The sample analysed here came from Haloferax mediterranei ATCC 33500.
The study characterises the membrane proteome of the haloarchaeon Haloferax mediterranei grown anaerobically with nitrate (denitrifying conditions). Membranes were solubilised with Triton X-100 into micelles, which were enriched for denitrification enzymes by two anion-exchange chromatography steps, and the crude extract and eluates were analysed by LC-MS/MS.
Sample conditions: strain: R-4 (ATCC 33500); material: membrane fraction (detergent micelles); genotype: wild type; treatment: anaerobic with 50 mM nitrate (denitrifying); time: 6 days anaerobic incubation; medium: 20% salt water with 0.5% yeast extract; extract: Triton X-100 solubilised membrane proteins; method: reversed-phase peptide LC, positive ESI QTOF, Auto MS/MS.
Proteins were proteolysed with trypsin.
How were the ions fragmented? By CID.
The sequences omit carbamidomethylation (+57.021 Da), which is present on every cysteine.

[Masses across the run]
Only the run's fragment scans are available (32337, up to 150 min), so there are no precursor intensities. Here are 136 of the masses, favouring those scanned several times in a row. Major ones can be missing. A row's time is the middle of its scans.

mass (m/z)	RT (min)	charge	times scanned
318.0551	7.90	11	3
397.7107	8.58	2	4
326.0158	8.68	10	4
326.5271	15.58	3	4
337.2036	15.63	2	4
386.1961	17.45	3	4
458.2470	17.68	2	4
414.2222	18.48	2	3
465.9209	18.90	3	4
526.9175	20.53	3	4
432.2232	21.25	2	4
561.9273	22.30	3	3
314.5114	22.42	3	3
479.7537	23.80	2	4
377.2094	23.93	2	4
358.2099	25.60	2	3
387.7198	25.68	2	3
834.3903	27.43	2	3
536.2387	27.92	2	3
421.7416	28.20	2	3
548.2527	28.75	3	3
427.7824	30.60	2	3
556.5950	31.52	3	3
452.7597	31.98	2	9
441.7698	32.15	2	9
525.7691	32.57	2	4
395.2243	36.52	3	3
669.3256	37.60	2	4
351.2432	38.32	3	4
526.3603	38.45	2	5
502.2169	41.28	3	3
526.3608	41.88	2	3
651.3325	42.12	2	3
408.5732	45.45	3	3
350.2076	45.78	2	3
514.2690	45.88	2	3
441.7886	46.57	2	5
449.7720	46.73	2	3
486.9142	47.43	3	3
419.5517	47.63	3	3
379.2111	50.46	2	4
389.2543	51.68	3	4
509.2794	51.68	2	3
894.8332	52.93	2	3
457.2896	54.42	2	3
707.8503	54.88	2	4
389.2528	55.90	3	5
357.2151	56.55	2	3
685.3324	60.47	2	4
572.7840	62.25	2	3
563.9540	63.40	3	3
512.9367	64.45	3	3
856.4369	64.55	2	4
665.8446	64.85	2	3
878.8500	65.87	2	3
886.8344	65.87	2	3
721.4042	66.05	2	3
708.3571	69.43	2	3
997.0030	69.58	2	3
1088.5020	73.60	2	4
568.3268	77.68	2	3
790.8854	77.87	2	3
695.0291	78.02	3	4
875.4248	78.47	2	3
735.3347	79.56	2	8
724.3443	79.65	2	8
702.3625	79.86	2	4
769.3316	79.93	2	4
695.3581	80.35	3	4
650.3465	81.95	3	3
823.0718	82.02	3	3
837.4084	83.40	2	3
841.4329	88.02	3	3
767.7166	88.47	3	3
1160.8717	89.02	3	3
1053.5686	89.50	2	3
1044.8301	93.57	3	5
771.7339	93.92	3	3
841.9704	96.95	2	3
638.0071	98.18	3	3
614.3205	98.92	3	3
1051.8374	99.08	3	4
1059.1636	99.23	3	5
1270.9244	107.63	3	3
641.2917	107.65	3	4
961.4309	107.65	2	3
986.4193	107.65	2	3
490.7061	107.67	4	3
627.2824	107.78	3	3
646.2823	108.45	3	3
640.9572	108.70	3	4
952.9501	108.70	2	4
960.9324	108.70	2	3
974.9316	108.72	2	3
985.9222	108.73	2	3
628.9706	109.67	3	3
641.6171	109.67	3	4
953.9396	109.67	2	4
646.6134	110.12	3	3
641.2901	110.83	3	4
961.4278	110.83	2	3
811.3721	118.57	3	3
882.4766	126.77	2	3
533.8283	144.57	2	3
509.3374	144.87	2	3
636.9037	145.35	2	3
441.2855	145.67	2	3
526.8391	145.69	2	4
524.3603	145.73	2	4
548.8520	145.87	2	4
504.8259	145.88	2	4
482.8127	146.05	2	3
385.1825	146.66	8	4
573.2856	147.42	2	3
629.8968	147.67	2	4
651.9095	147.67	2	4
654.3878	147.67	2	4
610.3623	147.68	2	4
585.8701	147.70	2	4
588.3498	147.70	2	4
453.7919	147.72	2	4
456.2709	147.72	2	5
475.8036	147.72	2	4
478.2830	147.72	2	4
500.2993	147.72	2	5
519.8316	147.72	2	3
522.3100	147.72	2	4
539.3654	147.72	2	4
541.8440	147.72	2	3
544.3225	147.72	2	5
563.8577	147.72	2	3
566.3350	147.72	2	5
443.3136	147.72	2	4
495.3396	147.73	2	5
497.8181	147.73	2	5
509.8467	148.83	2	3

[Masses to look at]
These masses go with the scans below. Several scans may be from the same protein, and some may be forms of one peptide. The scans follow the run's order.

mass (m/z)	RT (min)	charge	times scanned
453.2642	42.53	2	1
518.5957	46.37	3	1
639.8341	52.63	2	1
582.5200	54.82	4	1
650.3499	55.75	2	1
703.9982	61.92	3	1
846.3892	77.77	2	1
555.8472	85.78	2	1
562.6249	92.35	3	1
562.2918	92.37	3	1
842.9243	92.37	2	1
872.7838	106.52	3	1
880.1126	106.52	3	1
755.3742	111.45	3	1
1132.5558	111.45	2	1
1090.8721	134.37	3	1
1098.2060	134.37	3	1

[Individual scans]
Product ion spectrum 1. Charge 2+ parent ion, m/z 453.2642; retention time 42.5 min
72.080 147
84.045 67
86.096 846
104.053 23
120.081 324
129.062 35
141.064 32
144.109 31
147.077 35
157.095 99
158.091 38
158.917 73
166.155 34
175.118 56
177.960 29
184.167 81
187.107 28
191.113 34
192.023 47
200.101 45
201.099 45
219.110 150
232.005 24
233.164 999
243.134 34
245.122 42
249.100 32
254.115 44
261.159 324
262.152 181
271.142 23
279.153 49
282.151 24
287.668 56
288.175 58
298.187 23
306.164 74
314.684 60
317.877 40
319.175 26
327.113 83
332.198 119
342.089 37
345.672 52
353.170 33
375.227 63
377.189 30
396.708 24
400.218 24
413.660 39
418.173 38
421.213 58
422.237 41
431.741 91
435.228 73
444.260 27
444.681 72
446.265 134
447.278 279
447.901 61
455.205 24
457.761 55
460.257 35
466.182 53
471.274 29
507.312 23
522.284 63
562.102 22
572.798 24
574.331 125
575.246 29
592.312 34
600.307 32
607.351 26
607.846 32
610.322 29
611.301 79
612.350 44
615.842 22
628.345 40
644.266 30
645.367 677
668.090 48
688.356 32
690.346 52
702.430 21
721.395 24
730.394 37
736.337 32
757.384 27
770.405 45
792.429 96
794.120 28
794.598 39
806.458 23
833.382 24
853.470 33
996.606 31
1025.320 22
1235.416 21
Peak labels: 175.118 -> y1 | 262.152 -> y2 | 446.265 -> y4 | 574.331 -> y5 | 287.668 -> y5++ | 645.367 -> y6 | 792.429 -> y7 | 261.159 -> b2 | 332.198 -> b3 | 460.257 -> b4 | 158.091 -> y1-NH3 | 245.122 -> y2-NH3 | 279.153 -> y5-NH3++ | 628.345 -> y6-NH3 | 233.164 -> a2 | 444.260 -> parent-H2O++ | 200.101 -> internal AQ | 271.142 -> internal AQA | 400.218 -> internal QALS | 84.045 -> imm(Q-NH3) | 86.096 -> imm(L/I) | 120.081 -> imm(F)
Best match: IFAQALSR
Conf.: 99%
Source protein: 2-oxoglutarate synthase subunit KorA (korA, I3R2X3)

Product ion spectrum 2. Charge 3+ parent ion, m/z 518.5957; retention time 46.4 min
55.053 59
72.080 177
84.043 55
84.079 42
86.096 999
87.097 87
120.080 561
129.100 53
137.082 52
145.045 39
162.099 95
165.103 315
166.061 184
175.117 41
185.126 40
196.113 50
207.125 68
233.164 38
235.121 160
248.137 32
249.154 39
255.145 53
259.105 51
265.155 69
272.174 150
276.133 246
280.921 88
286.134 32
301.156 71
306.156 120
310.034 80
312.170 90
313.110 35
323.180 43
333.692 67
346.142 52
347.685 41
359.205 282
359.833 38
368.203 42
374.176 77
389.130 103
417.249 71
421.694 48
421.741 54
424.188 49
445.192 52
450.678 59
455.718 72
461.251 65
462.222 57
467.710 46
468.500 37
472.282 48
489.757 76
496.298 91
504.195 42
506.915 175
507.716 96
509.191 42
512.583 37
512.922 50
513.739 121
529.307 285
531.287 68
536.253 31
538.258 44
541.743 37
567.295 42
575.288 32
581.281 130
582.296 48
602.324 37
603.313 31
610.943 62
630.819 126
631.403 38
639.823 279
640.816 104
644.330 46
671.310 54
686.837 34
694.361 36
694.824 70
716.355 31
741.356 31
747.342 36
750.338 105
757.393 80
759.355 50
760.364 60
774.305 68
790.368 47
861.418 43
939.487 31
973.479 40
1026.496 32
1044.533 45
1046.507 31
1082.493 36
Peak labels: 175.117 -> y1 | 272.174 -> y2 | 359.205 -> y3 | 472.282 -> y4 | 529.307 -> y5 | 265.155 -> y5++ | 644.330 -> y6 | 759.355 -> y7 | 973.479 -> y9 | 1044.533 -> y10 | 639.823 -> y12++ | 276.133 -> b2 | 581.281 -> b5 | 694.361 -> b6 | 347.685 -> b6++ | 455.718 -> b8++ | 1082.493 -> b10 | 541.743 -> b10++ | 255.145 -> y2-NH3 | 741.356 -> y7-H2O | 421.694 -> y8-H2O++ | 1026.496 -> y10-H2O | 582.296 -> y11-H2O++ | 630.819 -> y12-H2O++ | 259.105 -> b2-NH3 | 248.137 -> a2 | 512.583 -> parent-H2O+++ | 512.922 -> parent-NH3+++ | 185.126 -> internal AL | 306.156 -> internal PHA | 389.130 -> internal TDDG | 445.192 -> internal LTDD | 84.043 -> imm(Q-NH3) | 86.096 -> imm(L/I) | 120.080 -> imm(F)
Best match: FQPHALTDDGISPR
Conf.: 99%
Source protein: 2-oxoglutarate synthase subunit KorA (korA, I3R2X3)

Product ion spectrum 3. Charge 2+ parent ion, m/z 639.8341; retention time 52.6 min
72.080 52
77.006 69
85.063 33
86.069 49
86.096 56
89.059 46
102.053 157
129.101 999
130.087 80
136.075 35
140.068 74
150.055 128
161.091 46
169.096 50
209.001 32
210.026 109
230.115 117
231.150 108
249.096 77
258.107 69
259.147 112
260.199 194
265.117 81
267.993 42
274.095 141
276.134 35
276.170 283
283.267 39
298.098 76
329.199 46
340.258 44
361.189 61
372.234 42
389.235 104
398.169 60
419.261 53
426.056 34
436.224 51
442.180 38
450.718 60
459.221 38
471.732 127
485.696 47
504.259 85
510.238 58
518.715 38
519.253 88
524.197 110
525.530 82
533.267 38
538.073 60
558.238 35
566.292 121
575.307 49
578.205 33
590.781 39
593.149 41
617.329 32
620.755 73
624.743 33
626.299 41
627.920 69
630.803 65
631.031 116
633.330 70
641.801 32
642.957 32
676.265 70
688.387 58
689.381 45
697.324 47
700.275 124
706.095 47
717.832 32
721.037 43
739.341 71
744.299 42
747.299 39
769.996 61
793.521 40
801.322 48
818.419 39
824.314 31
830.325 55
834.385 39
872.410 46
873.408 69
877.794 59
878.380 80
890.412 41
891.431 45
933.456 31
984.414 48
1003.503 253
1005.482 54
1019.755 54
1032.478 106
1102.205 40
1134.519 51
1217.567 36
Peak labels: 260.199 -> y2 | 389.235 -> y3 | 504.259 -> y4 | 575.307 -> y5 | 688.387 -> y6 | 1003.503 -> y9 | 566.292 -> y10++ | 276.170 -> b2 | 890.412 -> b8 | 510.238 -> b9++ | 129.101 -> y1-H2O | 130.087 -> y1-NH3 | 259.147 -> b2-NH3 | 329.199 -> b3-H2O | 872.410 -> b8-H2O | 873.408 -> b8-NH3 | 86.096 -> imm(L/I) | 102.053 -> imm(E)
Best match: FKADELADEIK
Conf.: 99%
Source protein: 2-oxoglutarate synthase subunit KorA (korA, I3R2X3)

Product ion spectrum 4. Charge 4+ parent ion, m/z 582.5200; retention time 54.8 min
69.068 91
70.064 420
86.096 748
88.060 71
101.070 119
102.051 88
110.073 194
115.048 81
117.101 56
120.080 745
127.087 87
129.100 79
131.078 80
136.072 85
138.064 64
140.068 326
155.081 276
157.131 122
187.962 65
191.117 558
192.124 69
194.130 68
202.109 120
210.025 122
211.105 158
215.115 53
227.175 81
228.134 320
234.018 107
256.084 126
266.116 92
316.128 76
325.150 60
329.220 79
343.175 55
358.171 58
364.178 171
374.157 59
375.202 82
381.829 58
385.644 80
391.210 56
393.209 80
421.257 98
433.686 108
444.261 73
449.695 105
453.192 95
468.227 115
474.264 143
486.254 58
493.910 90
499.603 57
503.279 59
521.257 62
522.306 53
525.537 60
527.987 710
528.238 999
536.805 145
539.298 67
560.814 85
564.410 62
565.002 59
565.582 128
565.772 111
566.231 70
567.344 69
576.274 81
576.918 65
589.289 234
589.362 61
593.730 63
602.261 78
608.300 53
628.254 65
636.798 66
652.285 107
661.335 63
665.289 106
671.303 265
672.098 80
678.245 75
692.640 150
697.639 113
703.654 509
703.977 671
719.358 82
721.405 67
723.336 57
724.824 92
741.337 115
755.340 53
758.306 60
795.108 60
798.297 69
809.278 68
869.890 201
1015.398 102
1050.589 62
Peak labels: 474.264 -> y4 | 589.289 -> y5 | 741.337 -> y13++ | 652.285 -> y18+++ | 671.303 -> y19+++ | 527.987 -> y20++++ | 215.115 -> y2-NH3 | 191.117 -> a2 | 70.064 -> imm(P) | 86.096 -> imm(L/I) | 110.073 -> imm(H) | 120.080 -> imm(F) | 528.238 -> y20++++ iso1
Best match: AFPGTDEGAHMSTGLEHDELGR
Conf.: 55%
Source protein: 2-oxoglutarate synthase subunit KorA (korA, I3R2X3), if the peptide is right

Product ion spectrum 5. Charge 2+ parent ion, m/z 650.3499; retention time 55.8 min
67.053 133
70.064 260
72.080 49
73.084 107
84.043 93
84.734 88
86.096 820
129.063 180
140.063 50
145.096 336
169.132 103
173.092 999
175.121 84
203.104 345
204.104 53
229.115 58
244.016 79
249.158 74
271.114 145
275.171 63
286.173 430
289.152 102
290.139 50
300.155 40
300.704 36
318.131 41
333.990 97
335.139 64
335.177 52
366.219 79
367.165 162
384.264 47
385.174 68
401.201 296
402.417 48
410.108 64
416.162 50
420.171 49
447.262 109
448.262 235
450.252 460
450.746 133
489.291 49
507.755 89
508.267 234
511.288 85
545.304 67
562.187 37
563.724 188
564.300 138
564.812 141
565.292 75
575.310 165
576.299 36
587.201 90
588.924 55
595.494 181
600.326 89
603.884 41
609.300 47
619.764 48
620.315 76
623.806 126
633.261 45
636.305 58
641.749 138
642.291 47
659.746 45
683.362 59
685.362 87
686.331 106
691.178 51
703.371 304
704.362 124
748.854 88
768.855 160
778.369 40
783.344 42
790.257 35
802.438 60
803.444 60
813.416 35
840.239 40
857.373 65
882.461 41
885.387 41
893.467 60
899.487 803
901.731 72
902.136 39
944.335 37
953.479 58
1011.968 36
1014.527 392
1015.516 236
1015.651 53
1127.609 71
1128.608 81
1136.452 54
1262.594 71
Peak labels: 175.121 -> y1 | 575.310 -> y5 | 703.371 -> y6 | 802.438 -> y7 | 899.487 -> y8 | 450.252 -> y8++ | 1014.527 -> y9 | 507.755 -> y9++ | 1127.609 -> y10 | 564.300 -> y10++ | 173.092 -> b2 | 286.173 -> b3 | 401.201 -> b4 | 685.362 -> y6-H2O | 882.461 -> y8-NH3 | 893.467 -> b9-H2O | 145.096 -> a2 | 300.155 -> internal AID | 511.288 -> internal PVQSV | 70.064 -> imm(P) | 72.080 -> imm(V) | 84.043 -> imm(Q-NH3) | 86.096 -> imm(L/I) | 803.444 -> y7 iso1 | 1128.608 -> y10 iso1
Best match: TAIDPVQSVVDR
Conf.: 99%
Source protein: 2-oxoglutarate synthase subunit KorA (korA, I3R2X3)

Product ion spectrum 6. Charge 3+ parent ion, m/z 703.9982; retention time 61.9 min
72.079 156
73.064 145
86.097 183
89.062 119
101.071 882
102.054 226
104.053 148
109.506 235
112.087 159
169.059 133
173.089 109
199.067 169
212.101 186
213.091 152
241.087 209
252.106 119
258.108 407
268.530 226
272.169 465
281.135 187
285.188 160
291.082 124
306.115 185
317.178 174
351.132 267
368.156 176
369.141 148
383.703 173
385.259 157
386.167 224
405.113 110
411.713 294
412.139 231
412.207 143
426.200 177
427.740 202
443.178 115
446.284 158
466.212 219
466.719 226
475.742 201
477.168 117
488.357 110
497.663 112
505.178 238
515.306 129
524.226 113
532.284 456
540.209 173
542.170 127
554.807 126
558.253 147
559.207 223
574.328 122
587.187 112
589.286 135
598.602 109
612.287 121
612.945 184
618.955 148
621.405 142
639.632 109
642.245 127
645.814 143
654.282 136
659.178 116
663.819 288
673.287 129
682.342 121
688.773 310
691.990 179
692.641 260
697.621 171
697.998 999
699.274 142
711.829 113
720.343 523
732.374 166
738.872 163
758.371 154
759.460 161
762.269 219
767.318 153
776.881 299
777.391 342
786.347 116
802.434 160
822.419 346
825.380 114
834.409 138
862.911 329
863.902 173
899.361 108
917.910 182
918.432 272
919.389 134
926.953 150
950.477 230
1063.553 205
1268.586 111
Peak labels: 272.169 -> y2 | 385.259 -> y3 | 822.419 -> y8 | 411.713 -> y8++ | 950.477 -> y9 | 475.742 -> y9++ | 1063.553 -> y10 | 532.284 -> y10++ | 720.343 -> y13++ | 776.881 -> y14++ | 834.409 -> y15++ | 862.911 -> y16++ | 926.953 -> y17++ | 258.108 -> b2 | 386.167 -> b3 | 589.286 -> y11-NH3++ | 711.829 -> y13-NH3++ | 918.432 -> y17-NH3++ | 368.156 -> b3-H2O | 369.141 -> b3-NH3 | 540.209 -> b5-H2O | 654.282 -> b6-NH3 | 767.318 -> b7-H2O | 899.361 -> b8-NH3 | 101.071 -> a1 | 697.998 -> parent-H2O+++ | 86.097 -> imm(L/I) | 102.054 -> imm(E) | 104.053 -> imm(M) | 112.087 -> imm(R-NH3)
Best match: QEQGDLNMMLQGGHGEIPR
Conf.: 99%
Source protein: 2-oxoglutarate synthase subunit KorA (korA, I3R2X3)

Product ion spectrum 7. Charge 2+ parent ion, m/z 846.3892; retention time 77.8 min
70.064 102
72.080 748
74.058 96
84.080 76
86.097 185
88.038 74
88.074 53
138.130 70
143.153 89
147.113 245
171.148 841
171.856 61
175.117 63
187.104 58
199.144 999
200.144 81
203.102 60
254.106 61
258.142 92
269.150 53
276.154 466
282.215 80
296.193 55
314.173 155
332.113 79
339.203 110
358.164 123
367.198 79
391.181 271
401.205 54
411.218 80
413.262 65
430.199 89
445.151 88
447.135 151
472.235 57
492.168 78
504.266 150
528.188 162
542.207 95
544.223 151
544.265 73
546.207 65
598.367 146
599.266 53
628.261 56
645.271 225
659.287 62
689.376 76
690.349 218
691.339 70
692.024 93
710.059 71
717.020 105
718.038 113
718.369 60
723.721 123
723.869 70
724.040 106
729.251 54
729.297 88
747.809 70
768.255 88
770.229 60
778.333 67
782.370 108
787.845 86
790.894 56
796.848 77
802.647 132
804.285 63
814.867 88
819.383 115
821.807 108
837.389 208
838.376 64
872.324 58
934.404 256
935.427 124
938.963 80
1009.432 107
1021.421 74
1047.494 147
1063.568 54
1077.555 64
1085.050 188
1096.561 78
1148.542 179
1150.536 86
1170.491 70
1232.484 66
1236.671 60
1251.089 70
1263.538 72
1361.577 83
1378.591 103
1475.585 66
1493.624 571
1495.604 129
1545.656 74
Peak labels: 147.113 -> y1 | 276.154 -> y2 | 391.181 -> y3 | 504.266 -> y4 | 690.349 -> y5 | 819.383 -> y6 | 934.404 -> y7 | 1047.494 -> y8 | 1148.542 -> y9 | 1378.591 -> y11 | 1493.624 -> y12 | 796.848 -> y13++ | 199.144 -> b2 | 314.173 -> b3 | 544.223 -> b5 | 645.271 -> b6 | 1545.656 -> b13 | 258.142 -> y2-H2O | 1361.577 -> y11-NH3 | 787.845 -> y13-H2O++ | 1170.491 -> b10-H2O | 171.148 -> a2 | 447.135 -> internal DDDT | 72.080 -> imm(V) | 84.080 -> imm(K-NH3) | 86.097 -> imm(L/I) | 88.038 -> imm(D)
Best match: VVDDDTIDEWLDEK
Conf.: 99%
Source protein: 2-oxoglutarate synthase subunit KorA (korA, I3R2X3)

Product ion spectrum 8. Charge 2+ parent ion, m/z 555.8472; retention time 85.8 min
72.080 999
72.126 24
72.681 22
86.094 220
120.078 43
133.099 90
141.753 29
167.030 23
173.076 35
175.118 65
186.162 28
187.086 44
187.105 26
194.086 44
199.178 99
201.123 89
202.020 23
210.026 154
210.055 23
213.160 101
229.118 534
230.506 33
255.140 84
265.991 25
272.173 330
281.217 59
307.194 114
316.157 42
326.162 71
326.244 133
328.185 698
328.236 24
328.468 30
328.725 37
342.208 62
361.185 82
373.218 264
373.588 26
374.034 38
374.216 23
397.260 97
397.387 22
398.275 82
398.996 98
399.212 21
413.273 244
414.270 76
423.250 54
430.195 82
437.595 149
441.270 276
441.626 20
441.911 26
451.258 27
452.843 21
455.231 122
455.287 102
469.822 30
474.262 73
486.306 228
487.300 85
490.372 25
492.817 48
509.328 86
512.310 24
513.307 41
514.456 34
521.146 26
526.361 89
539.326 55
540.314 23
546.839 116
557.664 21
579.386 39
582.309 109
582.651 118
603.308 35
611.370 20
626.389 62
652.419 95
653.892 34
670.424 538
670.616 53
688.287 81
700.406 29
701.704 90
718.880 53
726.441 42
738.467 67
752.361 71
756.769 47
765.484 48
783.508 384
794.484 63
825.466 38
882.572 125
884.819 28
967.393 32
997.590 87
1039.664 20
Peak labels: 175.118 -> y1 | 272.173 -> y2 | 373.218 -> y3 | 486.306 -> y4 | 670.424 -> y6 | 783.508 -> y7 | 882.572 -> y8 | 997.590 -> y9 | 229.118 -> b2 | 328.185 -> b3 | 441.270 -> b4 | 738.467 -> b7 | 255.140 -> y2-NH3 | 539.326 -> y5-H2O | 540.314 -> y5-NH3 | 652.419 -> y6-H2O | 765.484 -> y7-H2O | 201.123 -> a2 | 413.273 -> a4 | 546.839 -> parent-H2O++ | 213.160 -> internal VL | 326.244 -> internal VLI | 72.080 -> imm(V) | 86.094 -> imm(L/I)
Best match: LDVLIALTPR
Conf.: 99%
Source protein: 2-oxoglutarate synthase subunit KorA (korA, I3R2X3)

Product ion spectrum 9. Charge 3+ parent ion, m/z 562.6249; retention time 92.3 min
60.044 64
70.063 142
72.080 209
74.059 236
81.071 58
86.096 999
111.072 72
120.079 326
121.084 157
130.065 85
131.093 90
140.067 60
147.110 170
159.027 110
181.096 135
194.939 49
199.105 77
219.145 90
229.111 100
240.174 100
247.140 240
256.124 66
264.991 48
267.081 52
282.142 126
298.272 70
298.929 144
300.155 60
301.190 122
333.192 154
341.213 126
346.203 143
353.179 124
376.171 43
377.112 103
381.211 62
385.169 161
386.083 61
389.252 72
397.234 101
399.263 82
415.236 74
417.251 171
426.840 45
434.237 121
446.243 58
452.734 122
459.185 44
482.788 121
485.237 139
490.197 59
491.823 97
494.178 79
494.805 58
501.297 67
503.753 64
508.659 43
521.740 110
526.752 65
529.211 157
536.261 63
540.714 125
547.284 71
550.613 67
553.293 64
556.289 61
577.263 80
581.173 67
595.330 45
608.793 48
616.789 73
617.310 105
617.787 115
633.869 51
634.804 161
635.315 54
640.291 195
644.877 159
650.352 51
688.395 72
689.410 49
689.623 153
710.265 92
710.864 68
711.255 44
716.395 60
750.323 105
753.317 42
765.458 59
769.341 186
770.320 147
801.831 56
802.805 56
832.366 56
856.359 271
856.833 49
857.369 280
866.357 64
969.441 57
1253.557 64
Peak labels: 147.110 -> y1 | 74.059 -> y1++ | 333.192 -> y2 | 640.291 -> y4 | 769.341 -> y5 | 385.169 -> y5++ | 856.359 -> y6 | 969.441 -> y7 | 485.237 -> y7++ | 634.804 -> y10++ | 247.140 -> b2 | 417.251 -> b4 | 716.395 -> b7 | 376.171 -> y5-H2O++ | 526.752 -> y8-H2O++ | 577.263 -> y9-H2O++ | 710.864 -> y12-H2O++ | 389.252 -> a4 | 556.289 -> parent-H2O+++ | 282.142 -> internal PTT-H2O | 300.155 -> internal PTT | 377.112 -> internal SEC | 490.197 -> internal ISEC | 60.044 -> imm(S) | 70.063 -> imm(P) | 72.080 -> imm(V) | 86.096 -> imm(L/I) | 120.079 -> imm(F) | 857.369 -> y6 iso1
Best match: FVVAPTTISECFWK via the M+1 peak
Conf.: 90%
Source protein: 2-oxoglutarate synthase subunit KorA (korA, I3R2X3)

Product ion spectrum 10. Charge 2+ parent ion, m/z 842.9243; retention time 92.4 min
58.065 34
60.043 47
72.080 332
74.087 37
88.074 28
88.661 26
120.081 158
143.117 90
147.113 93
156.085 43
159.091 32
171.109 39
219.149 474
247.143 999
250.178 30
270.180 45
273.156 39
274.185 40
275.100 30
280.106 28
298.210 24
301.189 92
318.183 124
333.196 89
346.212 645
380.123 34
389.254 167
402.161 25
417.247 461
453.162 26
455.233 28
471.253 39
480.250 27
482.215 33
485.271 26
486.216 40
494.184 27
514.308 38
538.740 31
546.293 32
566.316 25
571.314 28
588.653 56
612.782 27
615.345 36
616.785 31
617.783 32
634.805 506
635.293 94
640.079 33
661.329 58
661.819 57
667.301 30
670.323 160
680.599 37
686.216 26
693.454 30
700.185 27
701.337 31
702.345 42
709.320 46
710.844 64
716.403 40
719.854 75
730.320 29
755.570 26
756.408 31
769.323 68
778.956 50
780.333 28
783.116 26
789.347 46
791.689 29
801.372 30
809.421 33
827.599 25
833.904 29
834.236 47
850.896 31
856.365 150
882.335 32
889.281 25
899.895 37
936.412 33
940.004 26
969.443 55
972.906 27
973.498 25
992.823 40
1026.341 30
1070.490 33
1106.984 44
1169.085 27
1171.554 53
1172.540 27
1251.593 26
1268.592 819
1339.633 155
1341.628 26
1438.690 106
Peak labels: 147.113 -> y1 | 333.196 -> y2 | 769.323 -> y5 | 856.365 -> y6 | 969.443 -> y7 | 1070.490 -> y8 | 1171.554 -> y9 | 1268.592 -> y10 | 634.805 -> y10++ | 1339.633 -> y11 | 670.323 -> y11++ | 1438.690 -> y12 | 719.854 -> y12++ | 247.143 -> b2 | 346.212 -> b3 | 417.247 -> b4 | 514.308 -> b5 | 615.345 -> b6 | 716.403 -> b7 | 1251.593 -> y10-NH3 | 661.329 -> y11-H2O++ | 661.819 -> y11-NH3++ | 710.844 -> y12-H2O++ | 219.149 -> a2 | 389.254 -> a4 | 833.904 -> parent-H2O++ | 270.180 -> internal VVA | 494.184 -> internal CFW | 60.043 -> imm(S) | 72.080 -> imm(V) | 120.081 -> imm(F) | 159.091 -> imm(W)
Best match: FVVAPTTISECFWK
Conf.: 99%
Source protein: 2-oxoglutarate synthase subunit KorA (korA, I3R2X3)

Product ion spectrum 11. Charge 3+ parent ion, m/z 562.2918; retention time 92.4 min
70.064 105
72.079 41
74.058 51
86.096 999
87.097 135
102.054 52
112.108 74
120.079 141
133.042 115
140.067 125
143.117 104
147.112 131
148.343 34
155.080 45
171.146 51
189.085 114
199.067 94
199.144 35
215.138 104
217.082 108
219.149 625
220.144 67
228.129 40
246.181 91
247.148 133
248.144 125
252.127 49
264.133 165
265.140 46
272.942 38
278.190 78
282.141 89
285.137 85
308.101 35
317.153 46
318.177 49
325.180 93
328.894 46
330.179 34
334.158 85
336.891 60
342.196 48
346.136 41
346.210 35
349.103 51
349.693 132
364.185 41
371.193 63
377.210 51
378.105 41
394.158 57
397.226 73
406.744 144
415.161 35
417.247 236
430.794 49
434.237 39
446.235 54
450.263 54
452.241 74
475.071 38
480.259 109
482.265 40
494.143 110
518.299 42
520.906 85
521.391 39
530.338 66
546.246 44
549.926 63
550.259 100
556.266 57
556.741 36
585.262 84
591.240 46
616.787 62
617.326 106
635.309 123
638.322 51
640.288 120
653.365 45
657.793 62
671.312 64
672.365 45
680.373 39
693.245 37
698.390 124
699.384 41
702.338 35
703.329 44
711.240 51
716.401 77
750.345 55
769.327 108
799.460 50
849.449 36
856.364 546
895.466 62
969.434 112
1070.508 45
Same neutral mass as scan 10, at another charge and at about the same time. Shared peaks include scan 10's b3, b4, b7, y1, y5, y6, y7 and y8.
Peak labels: 147.112 -> y1 | 480.259 -> y3 | 640.288 -> y4 | 769.327 -> y5 | 856.364 -> y6 | 969.434 -> y7 | 1070.508 -> y8 | 247.148 -> b2 | 346.210 -> b3 | 417.247 -> b4 | 716.401 -> b7 | 698.390 -> b7-H2O | 219.149 -> a2 | 189.085 -> internal SE-CO | 199.144 -> internal VV | 215.138 -> internal TI | 217.082 -> internal SE | 371.193 -> internal APTT | 70.064 -> imm(P) | 72.079 -> imm(V) | 86.096 -> imm(L/I) | 102.054 -> imm(E) | 120.079 -> imm(F) | 133.042 -> imm(C(cam))
Best match: FVVAPTTISECFWK
Conf.: 90%
Source protein: 2-oxoglutarate synthase subunit KorA (korA, I3R2X3)

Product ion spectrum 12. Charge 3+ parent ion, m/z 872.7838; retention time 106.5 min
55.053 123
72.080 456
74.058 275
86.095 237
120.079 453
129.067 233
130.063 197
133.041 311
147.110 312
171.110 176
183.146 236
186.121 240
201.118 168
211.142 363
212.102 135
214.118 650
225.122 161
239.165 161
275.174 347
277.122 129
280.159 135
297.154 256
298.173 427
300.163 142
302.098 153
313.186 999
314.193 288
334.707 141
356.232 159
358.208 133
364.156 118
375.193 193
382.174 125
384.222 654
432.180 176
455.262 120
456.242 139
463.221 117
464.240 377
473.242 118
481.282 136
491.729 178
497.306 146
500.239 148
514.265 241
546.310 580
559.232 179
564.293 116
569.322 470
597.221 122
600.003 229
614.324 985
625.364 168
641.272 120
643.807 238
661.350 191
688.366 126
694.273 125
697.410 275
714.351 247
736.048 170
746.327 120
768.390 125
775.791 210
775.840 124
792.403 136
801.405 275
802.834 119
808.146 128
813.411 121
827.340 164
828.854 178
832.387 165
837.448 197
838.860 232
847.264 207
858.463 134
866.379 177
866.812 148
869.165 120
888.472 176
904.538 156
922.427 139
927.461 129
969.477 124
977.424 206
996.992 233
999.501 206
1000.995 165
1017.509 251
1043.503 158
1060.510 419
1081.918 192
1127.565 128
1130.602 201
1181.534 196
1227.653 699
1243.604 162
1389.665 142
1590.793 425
Peak labels: 147.110 -> y1 | 275.174 -> y2 | 661.350 -> y6 | 888.472 -> y8 | 1017.509 -> y9 | 1130.602 -> y10 | 1227.653 -> y11 | 614.324 -> y11++ | 1590.793 -> y14 | 1060.510 -> y20++ | 214.118 -> b2 | 313.186 -> b3 | 384.222 -> b4 | 497.306 -> b5 | 625.364 -> b7 | 927.461 -> b10 | 1389.665 -> b14 | 999.501 -> y9-H2O | 186.121 -> a2 | 358.208 -> internal FPI | 72.080 -> imm(V) | 86.095 -> imm(L/I) | 120.079 -> imm(F) | 133.041 -> imm(C(cam))
Best match: NVVALGAACAVTDFPIENLDSALQK
Conf.: 99%
Source protein: 2-oxoglutarate synthase subunit KorA (korA, I3R2X3)

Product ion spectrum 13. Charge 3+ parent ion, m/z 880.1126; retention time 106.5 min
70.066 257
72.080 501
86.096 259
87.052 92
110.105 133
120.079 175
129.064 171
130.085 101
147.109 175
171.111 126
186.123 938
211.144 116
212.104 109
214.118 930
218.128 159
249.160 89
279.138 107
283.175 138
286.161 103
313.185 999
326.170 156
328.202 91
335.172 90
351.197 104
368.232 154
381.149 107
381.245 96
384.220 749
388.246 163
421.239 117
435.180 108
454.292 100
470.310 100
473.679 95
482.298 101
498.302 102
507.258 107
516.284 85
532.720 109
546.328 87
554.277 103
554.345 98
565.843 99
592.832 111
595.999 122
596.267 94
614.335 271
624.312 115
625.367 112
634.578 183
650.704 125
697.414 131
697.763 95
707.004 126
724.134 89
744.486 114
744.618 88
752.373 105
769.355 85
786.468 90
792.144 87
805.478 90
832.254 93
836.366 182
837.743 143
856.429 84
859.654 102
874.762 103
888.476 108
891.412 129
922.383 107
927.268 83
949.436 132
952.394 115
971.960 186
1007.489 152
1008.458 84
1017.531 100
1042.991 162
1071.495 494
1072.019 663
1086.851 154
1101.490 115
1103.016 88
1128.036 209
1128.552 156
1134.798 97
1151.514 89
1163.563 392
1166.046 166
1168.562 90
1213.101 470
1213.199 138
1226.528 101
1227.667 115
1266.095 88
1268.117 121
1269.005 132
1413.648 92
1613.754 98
Against scan 12, this peptide measures about 21.99 Da heavier. The peaks in common include that scan's b2, b3, b4, b7, y8, y9, y11 and y11++. Shifted by that mass, divided by the ion's charge: that scan's y20++ to 1071.495.
Peak labels: 546.328 -> y5 | 888.476 -> y8 | 1017.531 -> y9 | 1227.667 -> y11 | 614.335 -> y11++ | 971.960 -> y17++ | 1007.489 -> y18++ | 1042.991 -> y19++ | 1071.495 -> y20++ | 1128.036 -> y21++ | 1163.563 -> y22++ | 1213.101 -> y23++ | 214.118 -> b2 | 313.185 -> b3 | 384.220 -> b4 | 625.367 -> b7 | 856.429 -> b9 | 130.085 -> y1-NH3 | 186.123 -> a2 | 129.064 -> internal GA | 171.111 -> internal VA | 211.144 -> internal PI | 70.066 -> imm(P) | 72.080 -> imm(V) | 86.096 -> imm(L/I) | 120.079 -> imm(F)
Best match: NVVALGAACAVTDFPIENLDSALQK plus a sodium ion in place of a proton (+21.982 Da), site not determined
Conf.: 90%
Source protein: 2-oxoglutarate synthase subunit KorA (korA, I3R2X3)

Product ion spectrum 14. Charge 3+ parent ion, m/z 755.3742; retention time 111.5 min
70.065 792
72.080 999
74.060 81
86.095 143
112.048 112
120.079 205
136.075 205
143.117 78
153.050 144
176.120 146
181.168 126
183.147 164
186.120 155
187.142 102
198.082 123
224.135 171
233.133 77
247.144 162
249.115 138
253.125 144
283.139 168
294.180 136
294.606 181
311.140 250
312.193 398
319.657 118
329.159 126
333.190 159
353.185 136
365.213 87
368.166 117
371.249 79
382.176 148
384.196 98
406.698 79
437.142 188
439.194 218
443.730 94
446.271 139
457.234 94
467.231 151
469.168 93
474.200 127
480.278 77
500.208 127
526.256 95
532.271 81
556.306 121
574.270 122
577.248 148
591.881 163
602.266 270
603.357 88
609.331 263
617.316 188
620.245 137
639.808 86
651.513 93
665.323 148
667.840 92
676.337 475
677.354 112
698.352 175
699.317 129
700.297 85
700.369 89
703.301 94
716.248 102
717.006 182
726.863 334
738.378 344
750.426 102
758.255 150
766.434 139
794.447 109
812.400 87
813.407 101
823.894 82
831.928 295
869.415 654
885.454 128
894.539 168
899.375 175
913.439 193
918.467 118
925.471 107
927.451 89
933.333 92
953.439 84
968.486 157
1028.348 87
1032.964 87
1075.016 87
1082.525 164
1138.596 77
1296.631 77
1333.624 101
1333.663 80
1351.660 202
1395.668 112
Peak labels: 333.190 -> y3 | 446.271 -> y4 | 609.331 -> y5 | 738.378 -> y6 | 869.415 -> y7 | 968.486 -> y8 | 1082.525 -> y9 | 1351.660 -> y12 | 676.337 -> y12++ | 726.863 -> y13++ | 831.928 -> y15++ | 311.140 -> b2 | 382.176 -> b3 | 439.194 -> b4 | 602.266 -> b5 | 699.317 -> b6 | 812.400 -> b7 | 913.439 -> b8 | 1296.631 -> b12 | 1395.668 -> b13 | 1333.663 -> y12-H2O | 283.139 -> a2 | 574.270 -> a5 | 885.454 -> a8 | 294.180 -> internal PIT-H2O | 312.193 -> internal PIT | 474.200 -> internal NVME | 480.278 -> internal PITPA | 70.065 -> imm(P) | 72.080 -> imm(V) | 74.060 -> imm(T) | 86.095 -> imm(L/I) | 120.079 -> imm(F) | 136.075 -> imm(Y)
Best match: FYAGYPITPATNVMEYLTGR
Conf.: 99%
Source protein: 2-oxoglutarate synthase subunit KorA (korA, I3R2X3)

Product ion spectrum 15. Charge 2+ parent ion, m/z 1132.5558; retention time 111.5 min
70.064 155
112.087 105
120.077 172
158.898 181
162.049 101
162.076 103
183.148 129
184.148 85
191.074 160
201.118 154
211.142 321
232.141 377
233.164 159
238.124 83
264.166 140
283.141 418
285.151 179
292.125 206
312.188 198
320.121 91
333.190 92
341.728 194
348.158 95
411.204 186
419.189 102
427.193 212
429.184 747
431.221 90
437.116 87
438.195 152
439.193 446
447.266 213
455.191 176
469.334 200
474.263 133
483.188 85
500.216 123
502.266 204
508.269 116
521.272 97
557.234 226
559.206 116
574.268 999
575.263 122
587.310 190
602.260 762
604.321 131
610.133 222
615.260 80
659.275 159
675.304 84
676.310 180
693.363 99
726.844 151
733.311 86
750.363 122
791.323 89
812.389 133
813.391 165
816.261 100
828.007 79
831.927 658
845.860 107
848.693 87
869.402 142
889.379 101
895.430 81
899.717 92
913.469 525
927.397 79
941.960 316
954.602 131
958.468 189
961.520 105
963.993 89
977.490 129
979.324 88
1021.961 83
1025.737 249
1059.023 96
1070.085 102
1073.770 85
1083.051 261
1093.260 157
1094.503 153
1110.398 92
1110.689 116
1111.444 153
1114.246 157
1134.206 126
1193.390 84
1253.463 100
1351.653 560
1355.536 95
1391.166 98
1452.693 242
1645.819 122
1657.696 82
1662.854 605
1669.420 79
Same neutral mass as scan 14, at another charge and at about the same time. The peaks in common include that scan's b4, b5, b7, y3, y7, y12 and y15++.
Peak labels: 232.141 -> y2 | 333.190 -> y3 | 869.402 -> y7 | 1351.653 -> y12 | 1452.693 -> y13 | 1662.854 -> y15 | 831.927 -> y15++ | 913.469 -> y16++ | 941.960 -> y17++ | 977.490 -> y18++ | 1059.023 -> y19++ | 439.193 -> b4 | 602.260 -> b5 | 812.389 -> b7 | 1645.819 -> y15-NH3 | 895.430 -> b8-H2O | 283.141 -> a2 | 411.204 -> a4 | 574.268 -> a5 | 312.188 -> internal PIT | 455.191 -> internal YAGY | 70.064 -> imm(P) | 112.087 -> imm(R-NH3)
Best match: FYAGYPITPATNVMEYLTGR
Conf.: 99%
Source protein: 2-oxoglutarate synthase subunit KorA (korA, I3R2X3)

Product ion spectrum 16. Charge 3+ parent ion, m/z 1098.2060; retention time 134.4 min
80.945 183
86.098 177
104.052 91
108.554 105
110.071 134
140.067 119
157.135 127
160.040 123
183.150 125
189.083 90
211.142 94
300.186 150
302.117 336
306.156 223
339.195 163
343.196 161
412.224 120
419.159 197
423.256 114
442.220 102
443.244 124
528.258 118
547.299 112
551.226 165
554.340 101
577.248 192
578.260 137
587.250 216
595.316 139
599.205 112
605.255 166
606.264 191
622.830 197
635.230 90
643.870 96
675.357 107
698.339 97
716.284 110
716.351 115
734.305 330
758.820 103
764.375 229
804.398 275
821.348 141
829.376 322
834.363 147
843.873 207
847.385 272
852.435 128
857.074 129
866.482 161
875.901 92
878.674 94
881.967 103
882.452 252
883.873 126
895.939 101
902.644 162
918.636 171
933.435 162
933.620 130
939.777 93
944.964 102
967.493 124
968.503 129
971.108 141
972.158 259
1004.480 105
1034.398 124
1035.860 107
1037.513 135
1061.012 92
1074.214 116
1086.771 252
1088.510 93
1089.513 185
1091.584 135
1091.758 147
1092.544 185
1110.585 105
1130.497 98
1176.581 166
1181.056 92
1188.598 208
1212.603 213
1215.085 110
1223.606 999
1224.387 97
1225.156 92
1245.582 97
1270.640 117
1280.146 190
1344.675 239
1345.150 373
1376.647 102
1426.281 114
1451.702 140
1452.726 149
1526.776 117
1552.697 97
Peak labels: 306.156 -> y2 | 547.299 -> y5 | 675.357 -> y7 | 804.398 -> y8 | 933.435 -> y9 | 1004.480 -> y10 | 1188.598 -> y12 | 1526.776 -> y15 | 1223.606 -> y24++ | 1280.146 -> y25++ | 1344.675 -> y26++ | 1451.702 -> y28++ | 189.083 -> b2 | 605.255 -> b6 | 734.305 -> b7 | 847.385 -> b8 | 1130.497 -> b11 | 1215.085 -> y24-NH3++ | 302.117 -> b3-H2O | 587.250 -> b6-H2O | 716.284 -> b7-H2O | 829.376 -> b8-H2O | 419.159 -> internal TMAD | 86.098 -> imm(L/I) | 104.052 -> imm(M)
Best match: STMADVEIPEGMVGLDVPLQALAEEAGGAIMR plus a sodium ion in place of a proton (+21.982 Da), site not determined
Conf.: 40%
Source protein: 2-oxoglutarate synthase subunit KorA (korA, I3R2X3), if the peptide is right

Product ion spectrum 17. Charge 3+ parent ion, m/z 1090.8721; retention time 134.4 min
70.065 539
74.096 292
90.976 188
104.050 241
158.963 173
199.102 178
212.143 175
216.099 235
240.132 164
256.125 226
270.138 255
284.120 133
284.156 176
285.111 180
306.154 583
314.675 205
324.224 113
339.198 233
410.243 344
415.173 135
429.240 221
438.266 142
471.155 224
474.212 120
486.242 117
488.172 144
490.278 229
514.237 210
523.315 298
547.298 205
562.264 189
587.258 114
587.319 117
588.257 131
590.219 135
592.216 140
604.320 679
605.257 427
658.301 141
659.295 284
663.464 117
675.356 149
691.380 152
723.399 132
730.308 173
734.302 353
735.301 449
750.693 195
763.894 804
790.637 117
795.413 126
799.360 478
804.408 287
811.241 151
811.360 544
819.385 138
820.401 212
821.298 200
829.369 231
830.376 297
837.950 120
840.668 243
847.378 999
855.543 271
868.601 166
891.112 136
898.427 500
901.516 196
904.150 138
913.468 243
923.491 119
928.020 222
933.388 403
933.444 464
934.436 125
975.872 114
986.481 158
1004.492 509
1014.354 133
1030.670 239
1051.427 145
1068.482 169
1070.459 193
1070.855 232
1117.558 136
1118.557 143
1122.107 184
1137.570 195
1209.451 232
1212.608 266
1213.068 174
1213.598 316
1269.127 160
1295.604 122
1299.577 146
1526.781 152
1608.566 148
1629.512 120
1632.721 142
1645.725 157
Peak labels: 306.154 -> y2 | 490.278 -> y4 | 547.298 -> y5 | 604.320 -> y6 | 675.356 -> y7 | 804.408 -> y8 | 933.444 -> y9 | 1004.492 -> y10 | 1117.558 -> y11 | 1526.781 -> y15 | 763.894 -> y15++ | 1212.608 -> y24++ | 1269.127 -> y25++ | 605.257 -> b6 | 734.302 -> b7 | 847.378 -> b8 | 1645.725 -> b16 | 986.481 -> y10-H2O | 488.172 -> b5-H2O | 587.258 -> b6-H2O | 829.369 -> b8-H2O | 819.385 -> a8 | 284.120 -> internal PEG | 339.198 -> internal PLQ | 438.266 -> internal VPLQ | 70.065 -> imm(P) | 104.050 -> imm(M) | 1118.557 -> y11 iso1
Best match: STMADVEIPEGMVGLDVPLQALAEEAGGAIMR
Conf.: 90%
Source protein: 2-oxoglutarate synthase subunit KorA (korA, I3R2X3)

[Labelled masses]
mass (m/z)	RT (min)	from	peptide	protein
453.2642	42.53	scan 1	IFAQALSR	korA
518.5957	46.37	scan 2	FQPHALTDDGISPR	korA
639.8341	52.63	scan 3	FKADELADEIK	korA
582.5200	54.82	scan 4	AFPGTDEGAHMSTGLEHDELGR (uncertain)	korA, if the peptide is right
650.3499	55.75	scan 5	TAIDPVQSVVDR	korA
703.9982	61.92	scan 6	QEQGDLNMMLQGGHGEIPR	korA
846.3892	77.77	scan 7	VVDDDTIDEWLDEK	korA
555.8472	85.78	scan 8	LDVLIALTPR	korA
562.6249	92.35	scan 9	FVVAPTTISECFWK via the M+1 peak	korA
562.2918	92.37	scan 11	FVVAPTTISECFWK	korA
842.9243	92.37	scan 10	FVVAPTTISECFWK	korA
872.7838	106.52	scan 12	NVVALGAACAVTDFPIENLDSALQK	korA
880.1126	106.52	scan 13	NVVALGAACAVTDFPIENLDSALQK plus a sodium ion in place of a proton (+21.982 Da), site not determined	korA
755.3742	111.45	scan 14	FYAGYPITPATNVMEYLTGR	korA
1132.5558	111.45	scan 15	FYAGYPITPATNVMEYLTGR	korA
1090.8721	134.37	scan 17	STMADVEIPEGMVGLDVPLQALAEEAGGAIMR	korA
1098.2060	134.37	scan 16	STMADVEIPEGMVGLDVPLQALAEEAGGAIMR, carrying a sodium ion in place of a proton (+21.982 Da) at an undetermined site (only a guess)	korA, if the peptide is right

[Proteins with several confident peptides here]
- Scans 1, 2, 3, 5, 6, 7, 8, 9, 10, 11, 12, 13, 14, 15 and 17: 11 peptides of 2-oxoglutarate synthase subunit KorA (korA, I3R2X3). These scans cover residues 23-30, 56-77, 99-155, 218-237, 312-344, 391-404, 407-420 and 566-576 of its 586 residues. Scans 4 and 16 may belong here too.